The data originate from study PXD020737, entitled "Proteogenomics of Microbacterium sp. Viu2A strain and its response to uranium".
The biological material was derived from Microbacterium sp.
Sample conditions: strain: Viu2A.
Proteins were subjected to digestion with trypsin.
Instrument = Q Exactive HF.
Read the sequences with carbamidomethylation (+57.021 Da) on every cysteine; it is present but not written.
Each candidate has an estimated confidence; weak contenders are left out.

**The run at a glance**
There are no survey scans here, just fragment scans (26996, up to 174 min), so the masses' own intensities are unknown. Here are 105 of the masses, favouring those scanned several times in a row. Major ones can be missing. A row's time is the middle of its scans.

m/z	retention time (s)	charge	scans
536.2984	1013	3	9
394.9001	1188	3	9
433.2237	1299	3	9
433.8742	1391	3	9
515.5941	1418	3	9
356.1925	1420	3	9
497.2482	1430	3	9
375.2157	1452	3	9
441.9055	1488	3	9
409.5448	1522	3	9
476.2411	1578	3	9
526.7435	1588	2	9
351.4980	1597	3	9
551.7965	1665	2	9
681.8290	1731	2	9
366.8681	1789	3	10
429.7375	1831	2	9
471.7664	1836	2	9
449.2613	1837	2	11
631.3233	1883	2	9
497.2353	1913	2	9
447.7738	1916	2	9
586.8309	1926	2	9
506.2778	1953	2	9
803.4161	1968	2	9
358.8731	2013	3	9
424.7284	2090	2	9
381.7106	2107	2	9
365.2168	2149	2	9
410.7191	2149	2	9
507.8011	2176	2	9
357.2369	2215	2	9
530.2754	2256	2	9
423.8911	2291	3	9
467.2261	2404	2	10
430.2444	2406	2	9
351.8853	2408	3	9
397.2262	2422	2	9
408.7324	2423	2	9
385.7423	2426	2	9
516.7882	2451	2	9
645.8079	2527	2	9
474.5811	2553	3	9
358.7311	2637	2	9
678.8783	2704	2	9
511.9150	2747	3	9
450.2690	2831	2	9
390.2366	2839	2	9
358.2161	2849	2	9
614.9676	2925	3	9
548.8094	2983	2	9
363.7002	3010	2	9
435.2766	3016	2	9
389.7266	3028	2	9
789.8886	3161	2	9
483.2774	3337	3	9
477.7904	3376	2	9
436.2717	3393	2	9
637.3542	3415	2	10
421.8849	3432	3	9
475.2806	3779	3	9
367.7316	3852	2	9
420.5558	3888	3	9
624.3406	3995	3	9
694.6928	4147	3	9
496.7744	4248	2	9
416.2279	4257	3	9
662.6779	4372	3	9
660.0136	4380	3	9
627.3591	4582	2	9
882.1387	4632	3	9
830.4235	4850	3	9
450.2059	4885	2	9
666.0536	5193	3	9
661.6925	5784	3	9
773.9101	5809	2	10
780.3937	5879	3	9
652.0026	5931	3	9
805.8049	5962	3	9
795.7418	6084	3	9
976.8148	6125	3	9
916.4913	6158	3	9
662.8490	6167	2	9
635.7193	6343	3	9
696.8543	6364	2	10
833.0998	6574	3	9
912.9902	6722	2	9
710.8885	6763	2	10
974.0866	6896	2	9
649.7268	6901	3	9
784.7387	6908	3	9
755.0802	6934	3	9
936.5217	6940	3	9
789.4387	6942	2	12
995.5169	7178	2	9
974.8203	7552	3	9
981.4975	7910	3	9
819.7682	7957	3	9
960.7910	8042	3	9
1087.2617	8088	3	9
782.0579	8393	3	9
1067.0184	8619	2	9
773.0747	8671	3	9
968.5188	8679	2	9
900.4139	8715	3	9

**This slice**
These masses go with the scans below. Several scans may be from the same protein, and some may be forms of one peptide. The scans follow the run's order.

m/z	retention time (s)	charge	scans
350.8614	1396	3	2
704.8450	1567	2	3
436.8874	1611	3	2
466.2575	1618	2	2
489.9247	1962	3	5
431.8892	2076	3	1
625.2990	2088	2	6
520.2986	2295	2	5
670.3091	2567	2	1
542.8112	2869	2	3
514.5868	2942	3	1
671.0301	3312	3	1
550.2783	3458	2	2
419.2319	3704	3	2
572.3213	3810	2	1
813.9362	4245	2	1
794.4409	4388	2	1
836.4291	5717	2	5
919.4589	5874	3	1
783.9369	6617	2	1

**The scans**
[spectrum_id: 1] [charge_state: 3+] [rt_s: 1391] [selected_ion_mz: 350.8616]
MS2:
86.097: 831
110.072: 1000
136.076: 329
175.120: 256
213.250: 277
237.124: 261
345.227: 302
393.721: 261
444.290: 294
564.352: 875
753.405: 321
Ion assignments: 175.120 y1+ +R, 345.227 y3+ +VA, 444.290 y4+ +V, 110.072 immonium H
Candidates, best first:
  HAVDPSVVAR 0.90

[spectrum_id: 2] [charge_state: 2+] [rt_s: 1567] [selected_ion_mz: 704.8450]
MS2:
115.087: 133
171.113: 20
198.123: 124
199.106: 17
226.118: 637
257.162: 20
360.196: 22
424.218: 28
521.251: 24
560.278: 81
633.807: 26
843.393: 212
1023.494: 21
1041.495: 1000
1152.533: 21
Ion assignments: 360.196 y4+, 560.278 y6+ +AE, 843.393 y9+ +PAD, 1041.495 y11+ +PT, 521.251 y11++, 633.807 y13++ +PQ, 1152.533 y12-NH3+, 115.087 a2+, 171.113 internal PT-CO, 198.123 internal PQ-CO, 199.106 internal PT, 226.118 internal PQ, 424.218 internal PQPT
Candidates, best first:
  AAPQPTPADAEGAGR 0.90

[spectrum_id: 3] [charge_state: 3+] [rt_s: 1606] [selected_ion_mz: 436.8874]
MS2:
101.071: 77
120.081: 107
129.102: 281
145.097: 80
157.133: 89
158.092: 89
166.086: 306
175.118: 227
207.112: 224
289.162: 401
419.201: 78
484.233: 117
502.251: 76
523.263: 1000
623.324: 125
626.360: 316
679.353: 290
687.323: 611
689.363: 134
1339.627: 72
Ion assignments: 175.118 y1+ +R, 289.162 y3+ +GG, 523.263 y5+ +SF, 679.353 y7+ +GV, 502.251 b4+, 687.323 b6+ +QG, 158.092 y1-NH3+, 419.201 y4-NH3+, 484.233 b4-H2O+, 623.324 b6-CH4SO+, 101.071 immonium Q, 120.081 immonium F
Candidates, best first:
  M(+15.99)RPTQGVSFGGR 0.99

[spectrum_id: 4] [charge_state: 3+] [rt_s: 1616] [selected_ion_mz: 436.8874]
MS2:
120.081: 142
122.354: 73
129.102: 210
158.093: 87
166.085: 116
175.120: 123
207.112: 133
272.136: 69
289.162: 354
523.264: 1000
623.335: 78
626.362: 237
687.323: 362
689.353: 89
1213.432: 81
The same precursor as scan 3 and at about the same time. Recurring here: that scan's b6+, y1+, y3+ and y5+.
Ion assignments: 175.120 y1+ +R, 289.162 y3+ +GG, 523.264 y5+ +SF, 687.323 b6+, 158.093 y1-NH3+, 272.136 y3-NH3+, 120.081 immonium F
Candidates, best first:
  M(+15.99)RPTQGVSFGGR 0.90

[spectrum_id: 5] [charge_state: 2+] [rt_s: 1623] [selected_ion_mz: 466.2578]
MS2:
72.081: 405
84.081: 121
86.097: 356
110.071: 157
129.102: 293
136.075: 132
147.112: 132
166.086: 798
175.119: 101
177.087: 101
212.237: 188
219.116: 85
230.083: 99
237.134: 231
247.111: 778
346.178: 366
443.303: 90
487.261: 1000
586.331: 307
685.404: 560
Ion assignments: 175.119 y1+ +R, 487.261 y5+, 586.331 y6+ +V, 685.404 y7+ +V, 247.111 b2+ +VM(+15.99), 346.178 b3+ +V, 219.116 a2+, 72.081 immonium V
Candidates, best first:
  VM(+15.99)VVPGSAR 0.90

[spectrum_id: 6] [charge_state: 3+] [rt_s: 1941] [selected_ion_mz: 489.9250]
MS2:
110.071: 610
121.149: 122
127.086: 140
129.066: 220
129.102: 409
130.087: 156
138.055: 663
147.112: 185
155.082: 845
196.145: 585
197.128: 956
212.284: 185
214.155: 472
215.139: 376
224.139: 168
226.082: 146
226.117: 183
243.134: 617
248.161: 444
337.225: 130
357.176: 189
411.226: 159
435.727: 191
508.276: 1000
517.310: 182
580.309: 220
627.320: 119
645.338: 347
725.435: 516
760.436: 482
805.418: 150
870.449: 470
Ion assignments: 147.112 y1+ +K, 248.161 y2+ +T, 411.226 y3+ +Y, 508.276 y4+ +P, 645.338 y5+ +H, 870.449 y7+ +PQ, 435.727 y7++, 129.102 y1-H2O+, 130.087 y1-NH3+, 627.320 y5-H2O+, 224.139 b2-H2O+, 337.225 b3-H2O+, 580.309 b5-H2O+, 805.418 b7-H2O+, 214.155 a2+, 215.139 internal LE-CO, 243.134 internal LE, 357.176 internal LEN, 110.071 immonium H
Candidates, best first:
  QILENPQHPYTK 0.90

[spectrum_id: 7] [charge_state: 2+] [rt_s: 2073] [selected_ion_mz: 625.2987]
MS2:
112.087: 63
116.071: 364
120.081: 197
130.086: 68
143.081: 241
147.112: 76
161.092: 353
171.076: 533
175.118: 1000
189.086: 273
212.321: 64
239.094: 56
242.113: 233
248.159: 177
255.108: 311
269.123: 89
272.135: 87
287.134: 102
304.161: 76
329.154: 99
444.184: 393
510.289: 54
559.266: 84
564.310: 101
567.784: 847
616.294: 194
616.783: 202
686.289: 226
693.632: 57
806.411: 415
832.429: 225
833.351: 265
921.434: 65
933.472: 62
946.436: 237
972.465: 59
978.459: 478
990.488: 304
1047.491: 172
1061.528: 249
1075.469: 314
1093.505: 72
Ion assignments: 175.118 y1+ +R, 304.161 y2+ +E, 564.310 y4+ +FL, 806.411 y6+ +NQ, 921.434 y7+ +D, 978.459 y8+ +G, 567.784 y9++ +R, 272.135 b2+ +DR, 329.154 b3+ +G, 444.184 b4+ +D, 686.289 b6+ +NQ, 833.351 b7+ +F, 946.436 b8+ +L, 1075.469 b9+ +E, 287.134 y2-NH3+, 559.266 y9-NH3++, 255.108 b2-NH3+, 616.294 precursor-H2O++, 616.783 precursor-NH3++, 112.087 immonium R-NH3, 120.081 immonium F
Candidates, best first:
  DRGDNQFLER 0.99

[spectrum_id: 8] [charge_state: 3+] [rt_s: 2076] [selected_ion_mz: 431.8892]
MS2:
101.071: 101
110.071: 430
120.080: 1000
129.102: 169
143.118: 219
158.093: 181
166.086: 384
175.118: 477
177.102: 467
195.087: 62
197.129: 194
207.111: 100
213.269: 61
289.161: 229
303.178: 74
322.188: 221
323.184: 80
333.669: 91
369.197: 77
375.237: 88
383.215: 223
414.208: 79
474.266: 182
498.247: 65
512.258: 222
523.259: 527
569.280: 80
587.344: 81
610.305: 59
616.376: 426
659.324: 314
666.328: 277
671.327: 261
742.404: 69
Ion assignments: 175.118 y1+ +R, 369.197 y3+ +GH, 498.247 y4+ +E, 569.280 y5+ +A, 666.328 y6+ +P, 333.669 y6++, 158.093 y1-NH3+, 101.071 a1+, 110.071 immonium H
Candidates, best first:
  QLGLDTPAEGHR 0.90

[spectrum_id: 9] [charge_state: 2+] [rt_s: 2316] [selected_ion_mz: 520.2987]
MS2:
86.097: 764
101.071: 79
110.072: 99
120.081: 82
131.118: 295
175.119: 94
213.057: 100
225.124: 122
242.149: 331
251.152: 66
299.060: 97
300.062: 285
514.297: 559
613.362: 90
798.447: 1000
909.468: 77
Ion assignments: 175.119 y1+ +R, 514.297 y4+ +PLE, 613.362 y5+ +V, 798.447 y7+ +GQ, 242.149 b2+ +LQ, 225.124 b2-NH3+, 86.097 immonium L/I, 101.071 immonium Q
Candidates, best first:
  LQGQVPLER 0.99

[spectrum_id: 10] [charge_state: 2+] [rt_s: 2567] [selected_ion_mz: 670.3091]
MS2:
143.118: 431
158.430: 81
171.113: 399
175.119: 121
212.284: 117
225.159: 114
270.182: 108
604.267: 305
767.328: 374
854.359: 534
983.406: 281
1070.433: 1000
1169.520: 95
Ion assignments: 175.119 y1+ +R, 604.267 y6+, 767.328 y7+ +Y, 854.359 y8+ +S, 983.406 y9+ +E, 1070.433 y10+ +S, 1169.520 y11+ +V, 171.113 b2+ +GL, 270.182 b3+ +V, 143.118 a2+
Candidates, best first:
  GLVSESYGEGADR 0.99

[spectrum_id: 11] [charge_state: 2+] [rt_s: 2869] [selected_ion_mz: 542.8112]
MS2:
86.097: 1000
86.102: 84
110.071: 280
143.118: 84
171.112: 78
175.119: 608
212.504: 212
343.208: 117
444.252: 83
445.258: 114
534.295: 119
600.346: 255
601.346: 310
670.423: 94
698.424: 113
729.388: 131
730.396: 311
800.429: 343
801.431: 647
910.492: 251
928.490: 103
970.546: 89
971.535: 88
Ion assignments: no ion series assigned
Candidates, best first: no reliable match

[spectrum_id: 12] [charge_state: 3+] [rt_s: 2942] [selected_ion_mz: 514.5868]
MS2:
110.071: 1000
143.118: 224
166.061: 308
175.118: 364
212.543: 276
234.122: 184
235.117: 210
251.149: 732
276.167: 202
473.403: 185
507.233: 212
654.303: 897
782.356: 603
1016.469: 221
Ion assignments: 175.118 y1+ +R, 507.233 y5+, 654.303 y6+ +F, 782.356 y7+ +Q, 1016.469 y9+ +PH, 251.149 b2+ +LH, 235.117 internal PH, 110.071 immonium H
Candidates, best first:
  LHQFPHQFSGGMR 0.99

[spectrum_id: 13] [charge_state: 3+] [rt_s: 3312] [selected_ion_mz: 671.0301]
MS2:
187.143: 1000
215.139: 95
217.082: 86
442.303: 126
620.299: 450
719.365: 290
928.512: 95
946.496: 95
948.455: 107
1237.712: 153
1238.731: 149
Ion assignments: 442.303 y4+, 928.512 y9+, 1237.712 y12+ +PVL, 215.139 b2+ +TI, 946.496 y19-H2O++, 187.143 a2+, 217.082 internal TD
Candidates, best first:
  TITDASGQPVLDDAGKPVVK 0.60

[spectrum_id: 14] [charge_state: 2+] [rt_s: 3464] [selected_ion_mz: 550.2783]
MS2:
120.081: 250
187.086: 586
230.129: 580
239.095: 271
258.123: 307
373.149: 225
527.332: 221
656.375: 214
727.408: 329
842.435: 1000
Ion assignments: 527.332 y5+, 656.375 y6+ +E, 727.408 y7+ +A, 842.435 y8+ +D, 258.123 b2+ +AW, 373.149 b3+ +D, 230.129 a2+
Candidates, best first:
  AWDAEAPAIR 0.90

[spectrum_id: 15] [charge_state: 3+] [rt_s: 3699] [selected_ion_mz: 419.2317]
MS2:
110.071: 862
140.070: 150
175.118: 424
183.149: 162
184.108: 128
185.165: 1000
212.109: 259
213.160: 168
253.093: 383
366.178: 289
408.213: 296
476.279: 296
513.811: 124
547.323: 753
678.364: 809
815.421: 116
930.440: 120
Ion assignments: 175.118 y1+ +R, 476.279 y4+ +SLT, 547.323 y5+ +A, 678.364 y6+ +M, 815.421 y7+ +H, 408.213 y7++, 930.440 y8+ +D, 213.160 b2+ +VI, 185.165 a2+, 253.093 internal DH, 366.178 internal LDH, 110.071 immonium H
Candidates, best first:
  VILDHMASLTR 0.99

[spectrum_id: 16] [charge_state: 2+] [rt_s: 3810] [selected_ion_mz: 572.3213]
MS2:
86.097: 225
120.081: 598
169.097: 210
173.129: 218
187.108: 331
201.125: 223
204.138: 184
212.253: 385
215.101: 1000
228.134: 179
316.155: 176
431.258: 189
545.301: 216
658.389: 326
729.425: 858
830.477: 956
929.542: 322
Ion assignments: 204.138 y2+ +GK, 431.258 y4+ +LN, 545.301 y5+ +N, 658.389 y6+ +L, 729.425 y7+ +A, 830.477 y8+ +T, 929.542 y9+ +V, 215.101 b2+ +VD, 187.108 a2+, 173.129 internal VT-CO, 201.125 internal VT, 228.134 internal LN, 86.097 immonium L/I
Candidates, best first:
  VDVTALNLNGK 0.99

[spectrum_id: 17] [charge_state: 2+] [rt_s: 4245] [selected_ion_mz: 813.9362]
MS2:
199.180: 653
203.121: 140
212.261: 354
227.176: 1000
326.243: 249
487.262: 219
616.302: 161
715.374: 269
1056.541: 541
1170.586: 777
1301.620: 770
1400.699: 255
Ion assignments: 487.262 y5+, 616.302 y6+ +E, 715.374 y7+ +V, 1056.541 y11+, 1170.586 y12+ +N, 1301.620 y13+ +M, 1400.699 y14+ +V, 227.176 b2+ +II, 326.243 b3+ +V, 199.180 a2+
Candidates, best first:
  IIVMNGGNIVEAGPSR 0.90

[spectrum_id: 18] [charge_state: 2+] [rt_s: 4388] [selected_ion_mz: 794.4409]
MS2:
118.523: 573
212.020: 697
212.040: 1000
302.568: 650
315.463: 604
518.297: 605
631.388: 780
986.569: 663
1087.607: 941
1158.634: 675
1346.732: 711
Ion assignments: 518.297 y4+, 631.388 y5+ +L, 986.569 y9+, 1087.607 y10+ +T, 1158.634 y11+ +A, 1346.732 y13+ +TS
Candidates, best first:
  AAVTSATGNLALIETR 0.90

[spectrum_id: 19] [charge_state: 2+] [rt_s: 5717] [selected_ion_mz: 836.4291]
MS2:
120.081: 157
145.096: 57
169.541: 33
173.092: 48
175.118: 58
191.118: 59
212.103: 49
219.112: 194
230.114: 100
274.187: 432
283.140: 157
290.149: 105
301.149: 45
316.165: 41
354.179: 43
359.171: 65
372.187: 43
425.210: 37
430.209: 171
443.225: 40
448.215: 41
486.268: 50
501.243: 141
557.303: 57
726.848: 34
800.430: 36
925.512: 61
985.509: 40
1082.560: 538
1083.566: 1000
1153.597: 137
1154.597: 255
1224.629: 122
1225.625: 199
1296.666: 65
Ion assignments: 175.118 y1+ +R, 274.187 y2+ +V, 486.268 y4+ +PD, 557.303 y5+ +A, 985.509 y8+ +WLE, 1082.560 y9+ +P, 1153.597 y10+ +A, 1224.629 y11+ +A, 219.112 b2+ +FA, 290.149 b3+ +A, 448.215 b5+ +SA, 372.187 y3-NH3+, 359.171 b4-H2O+, 430.209 b5-H2O+, 501.243 b6-H2O+, 191.118 a2+, 212.103 internal AAS-H2O, 230.114 internal AAS, 301.149 internal AASA, 120.081 immonium F
Candidates, best first:
  FAASAAAPWLEAPDVR 0.99

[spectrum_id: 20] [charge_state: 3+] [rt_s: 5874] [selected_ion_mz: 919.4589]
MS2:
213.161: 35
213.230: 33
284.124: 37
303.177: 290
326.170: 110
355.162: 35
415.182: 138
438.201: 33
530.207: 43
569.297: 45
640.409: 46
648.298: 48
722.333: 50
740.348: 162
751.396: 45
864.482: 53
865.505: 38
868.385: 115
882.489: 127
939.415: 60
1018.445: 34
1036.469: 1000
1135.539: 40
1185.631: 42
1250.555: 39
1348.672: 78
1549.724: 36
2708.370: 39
Ion assignments: 303.177 y2+ +QR, 648.298 y5+ +TED, 868.385 y7+ +GY, 939.415 y8+ +A, 1036.469 y9+ +P, 1135.539 y10+ +V, 1250.555 y11+ +D, 1549.724 y14+ +PTT, 213.161 b2+ +VL, 882.489 b9+, 1018.445 y9-H2O+, 751.396 b8-H2O+, 864.482 b9-H2O+, 284.124 internal PDA, 326.170 internal PID, 355.162 internal PDAA, 415.182 internal DPTT, 569.297 internal PDAATL
Candidates, best first:
  VLTPDAATLPIDPTTDVPAGYTEDQR 0.90

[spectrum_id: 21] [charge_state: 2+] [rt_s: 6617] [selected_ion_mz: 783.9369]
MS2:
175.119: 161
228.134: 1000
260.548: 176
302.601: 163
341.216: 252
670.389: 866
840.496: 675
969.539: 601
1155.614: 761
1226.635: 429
Ion assignments: 175.119 y1+ +R, 670.389 y6+, 840.496 y8+ +GI, 969.539 y9+ +E, 1155.614 y10+ +W, 228.134 b2+ +LN, 341.216 b3+ +L
Candidates, best first:
  LNLAWEGIPGIVER 0.99

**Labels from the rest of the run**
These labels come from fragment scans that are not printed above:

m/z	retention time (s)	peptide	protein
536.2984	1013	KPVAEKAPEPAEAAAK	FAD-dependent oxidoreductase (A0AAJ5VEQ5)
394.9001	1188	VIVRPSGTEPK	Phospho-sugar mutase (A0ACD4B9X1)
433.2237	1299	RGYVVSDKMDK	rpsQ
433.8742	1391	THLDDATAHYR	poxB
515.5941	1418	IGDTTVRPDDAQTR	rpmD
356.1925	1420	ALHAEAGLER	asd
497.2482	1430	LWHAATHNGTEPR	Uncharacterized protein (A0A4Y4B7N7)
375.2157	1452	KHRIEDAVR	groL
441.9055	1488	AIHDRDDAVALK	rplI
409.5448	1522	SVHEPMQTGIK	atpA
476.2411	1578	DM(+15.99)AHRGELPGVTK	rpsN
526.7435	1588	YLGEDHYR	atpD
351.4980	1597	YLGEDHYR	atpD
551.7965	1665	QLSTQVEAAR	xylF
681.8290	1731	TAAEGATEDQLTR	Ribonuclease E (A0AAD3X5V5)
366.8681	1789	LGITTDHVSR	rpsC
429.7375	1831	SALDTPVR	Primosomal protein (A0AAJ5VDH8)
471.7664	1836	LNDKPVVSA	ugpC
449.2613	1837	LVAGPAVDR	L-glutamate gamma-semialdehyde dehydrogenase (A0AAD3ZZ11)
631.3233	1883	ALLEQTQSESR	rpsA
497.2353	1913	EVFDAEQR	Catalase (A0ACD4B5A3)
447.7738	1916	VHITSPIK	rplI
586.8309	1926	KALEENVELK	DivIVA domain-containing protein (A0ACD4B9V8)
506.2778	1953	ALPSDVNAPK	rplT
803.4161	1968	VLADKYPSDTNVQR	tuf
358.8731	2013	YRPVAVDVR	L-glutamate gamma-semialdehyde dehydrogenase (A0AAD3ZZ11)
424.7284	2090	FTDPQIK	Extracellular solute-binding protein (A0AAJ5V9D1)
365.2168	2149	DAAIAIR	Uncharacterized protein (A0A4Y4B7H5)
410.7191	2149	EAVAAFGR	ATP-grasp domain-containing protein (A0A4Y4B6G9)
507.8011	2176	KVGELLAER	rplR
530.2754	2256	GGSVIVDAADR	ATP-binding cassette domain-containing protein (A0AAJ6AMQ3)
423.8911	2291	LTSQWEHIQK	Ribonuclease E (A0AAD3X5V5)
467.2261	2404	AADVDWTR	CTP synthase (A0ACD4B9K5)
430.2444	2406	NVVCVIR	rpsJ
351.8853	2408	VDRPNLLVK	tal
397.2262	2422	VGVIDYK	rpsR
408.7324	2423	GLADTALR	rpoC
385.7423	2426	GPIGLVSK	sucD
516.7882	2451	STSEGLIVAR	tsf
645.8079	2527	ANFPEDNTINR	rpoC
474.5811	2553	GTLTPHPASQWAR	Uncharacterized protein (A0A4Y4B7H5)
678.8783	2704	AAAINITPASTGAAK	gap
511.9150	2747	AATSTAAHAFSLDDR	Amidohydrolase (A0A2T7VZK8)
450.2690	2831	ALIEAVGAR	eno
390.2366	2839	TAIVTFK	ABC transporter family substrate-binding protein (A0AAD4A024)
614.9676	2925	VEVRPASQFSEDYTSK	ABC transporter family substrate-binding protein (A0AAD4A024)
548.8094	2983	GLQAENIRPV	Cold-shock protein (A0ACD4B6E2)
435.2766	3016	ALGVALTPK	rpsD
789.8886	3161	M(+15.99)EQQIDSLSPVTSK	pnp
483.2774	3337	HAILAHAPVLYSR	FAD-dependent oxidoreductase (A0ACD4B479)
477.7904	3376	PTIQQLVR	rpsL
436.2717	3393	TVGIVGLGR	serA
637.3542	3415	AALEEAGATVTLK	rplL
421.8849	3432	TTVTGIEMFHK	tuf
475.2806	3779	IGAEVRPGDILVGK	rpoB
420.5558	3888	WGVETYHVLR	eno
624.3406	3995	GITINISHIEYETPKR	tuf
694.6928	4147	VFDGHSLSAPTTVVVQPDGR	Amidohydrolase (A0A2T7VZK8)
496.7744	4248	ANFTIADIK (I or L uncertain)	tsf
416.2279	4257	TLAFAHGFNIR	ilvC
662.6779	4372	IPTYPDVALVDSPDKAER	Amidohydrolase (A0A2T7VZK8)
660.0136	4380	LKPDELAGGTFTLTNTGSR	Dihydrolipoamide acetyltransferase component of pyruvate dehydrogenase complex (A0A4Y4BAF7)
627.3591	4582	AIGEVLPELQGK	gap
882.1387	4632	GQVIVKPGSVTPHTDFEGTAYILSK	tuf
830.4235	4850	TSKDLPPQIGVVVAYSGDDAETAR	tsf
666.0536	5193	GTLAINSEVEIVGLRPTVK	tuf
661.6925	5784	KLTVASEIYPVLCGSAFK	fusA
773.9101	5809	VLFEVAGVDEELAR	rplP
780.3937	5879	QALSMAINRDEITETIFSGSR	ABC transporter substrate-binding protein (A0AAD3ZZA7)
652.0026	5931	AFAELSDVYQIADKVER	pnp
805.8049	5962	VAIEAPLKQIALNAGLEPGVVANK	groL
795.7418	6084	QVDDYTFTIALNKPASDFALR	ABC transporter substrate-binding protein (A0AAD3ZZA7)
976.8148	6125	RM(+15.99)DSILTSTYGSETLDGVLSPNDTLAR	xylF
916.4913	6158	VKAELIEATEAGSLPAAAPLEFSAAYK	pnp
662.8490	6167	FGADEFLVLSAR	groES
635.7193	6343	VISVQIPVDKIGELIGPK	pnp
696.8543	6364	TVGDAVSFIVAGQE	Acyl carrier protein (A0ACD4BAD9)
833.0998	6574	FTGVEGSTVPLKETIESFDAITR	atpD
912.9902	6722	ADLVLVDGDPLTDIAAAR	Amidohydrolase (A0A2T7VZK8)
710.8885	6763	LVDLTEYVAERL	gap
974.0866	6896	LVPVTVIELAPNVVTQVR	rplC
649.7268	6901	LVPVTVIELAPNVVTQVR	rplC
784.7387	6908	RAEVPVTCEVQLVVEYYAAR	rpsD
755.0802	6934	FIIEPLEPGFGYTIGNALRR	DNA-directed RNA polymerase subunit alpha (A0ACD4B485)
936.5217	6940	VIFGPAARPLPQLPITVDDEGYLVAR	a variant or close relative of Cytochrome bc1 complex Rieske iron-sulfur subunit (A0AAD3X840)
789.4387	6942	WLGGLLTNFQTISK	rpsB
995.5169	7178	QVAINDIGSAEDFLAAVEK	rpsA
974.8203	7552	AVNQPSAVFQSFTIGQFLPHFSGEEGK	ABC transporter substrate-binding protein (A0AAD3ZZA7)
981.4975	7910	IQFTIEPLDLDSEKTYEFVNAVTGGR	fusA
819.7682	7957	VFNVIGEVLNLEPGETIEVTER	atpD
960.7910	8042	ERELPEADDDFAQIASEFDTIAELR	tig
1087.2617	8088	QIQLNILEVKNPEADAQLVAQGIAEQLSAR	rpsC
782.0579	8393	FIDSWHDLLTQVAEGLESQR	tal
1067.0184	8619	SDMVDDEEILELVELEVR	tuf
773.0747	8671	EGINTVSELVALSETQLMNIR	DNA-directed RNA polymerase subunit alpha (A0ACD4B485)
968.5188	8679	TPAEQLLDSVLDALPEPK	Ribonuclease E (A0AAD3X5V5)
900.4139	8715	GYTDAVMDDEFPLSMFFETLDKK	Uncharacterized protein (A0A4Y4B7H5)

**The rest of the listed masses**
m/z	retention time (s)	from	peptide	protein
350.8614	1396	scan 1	HAVDPSVVAR	5-oxoprolinase/urea amidolyase family protein (A0AAD3ZY50)
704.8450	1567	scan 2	AAPQPTPADAEGAGR	5-oxoprolinase/urea amidolyase family protein (A0AAD3ZY50)
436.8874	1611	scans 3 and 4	M(+15.99)RPTQGVSFGGR	non-specific serine/threonine protein kinase (A0AAJ6AND4)
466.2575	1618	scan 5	VM(+15.99)VVPGSAR	leuC
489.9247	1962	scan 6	QILENPQHPYTK	ABC transporter ATP-binding protein (A0ACD4B2I8)
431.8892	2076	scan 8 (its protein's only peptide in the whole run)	QLGLDTPAEGHR	Isoprenyl transferase (A0ACD4BAP9) (rests on one peptide)
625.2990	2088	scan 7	DRGDNQFLER	rpsE
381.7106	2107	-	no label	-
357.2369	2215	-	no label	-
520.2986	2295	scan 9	LQGQVPLER	5-oxoprolinase/urea amidolyase family protein (A0AAD3ZY50)
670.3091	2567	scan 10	GLVSESYGEGADR	DNA-binding protein (A0ACD4B6Q7)
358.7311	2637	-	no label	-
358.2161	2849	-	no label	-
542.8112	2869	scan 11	no label	-
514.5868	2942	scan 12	LHQFPHQFSGGMR	ABC transporter ATP-binding protein (A0ACD4B2I8)
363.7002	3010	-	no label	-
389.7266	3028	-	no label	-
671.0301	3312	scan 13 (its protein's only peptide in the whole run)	TITDASGQPVLDDAGKPVVK (uncertain)	Site-2 protease family protein (A0ACD4B264), if the peptide is right (rests on one peptide)
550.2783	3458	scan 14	AWDAEAPAIR	DUF1684 domain-containing protein (A0AAJ5VB95)
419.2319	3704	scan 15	VILDHMASLTR	ABC transporter ATP-binding protein (A0ACD4B2I8)
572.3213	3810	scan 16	VDVTALNLNGK	non-specific serine/threonine protein kinase (A0AAJ6AND4)
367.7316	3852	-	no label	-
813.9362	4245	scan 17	IIVMNGGNIVEAGPSR	ABC transporter ATP-binding protein (A0ACD4B2I8)
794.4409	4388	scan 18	AAVTSATGNLALIETR	DUF1684 domain-containing protein (A0AAJ5VB95)
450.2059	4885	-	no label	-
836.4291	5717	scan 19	FAASAAAPWLEAPDVR	phosphoserine transaminase (A0AAD3ZZJ2)
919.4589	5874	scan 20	VLTPDAATLPIDPTTDVPAGYTEDQR	valS
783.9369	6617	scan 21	LNLAWEGIPGIVER	a variant or close relative of 5-oxoprolinase/urea amidolyase family protein (A0AAD3ZY50)

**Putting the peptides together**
- Scans 1, 2, 9 and 21: 4 peptides of 5-oxoprolinase/urea amidolyase family protein (F6W70_11615, A0AAD3ZY50, Microbacterium maritypicum) or of its close relatives.
- Scans 3, 4 and 16: 2 peptides of non-specific serine/threonine protein kinase (PWF71_00155, A0AAJ6AND4, Microbacterium maritypicum). These scans cover residues 1-12 and 392-402 of its 577 residues.
- Scans 6, 12, 15 and 17: 4 peptides of ABC transporter ATP-binding protein (NMQ05_11845, A0ACD4B2I8, Microbacterium maritypicum). These scans cover residues 156-168, 200-210 and 233-260 of its 557 residues.
- Scans 14 and 18: 2 peptides of DUF1684 domain-containing protein (PWF71_17405, A0AAJ5VB95, Microbacterium maritypicum). These scans cover residues 16-31 and 71-80 of its 231 residues.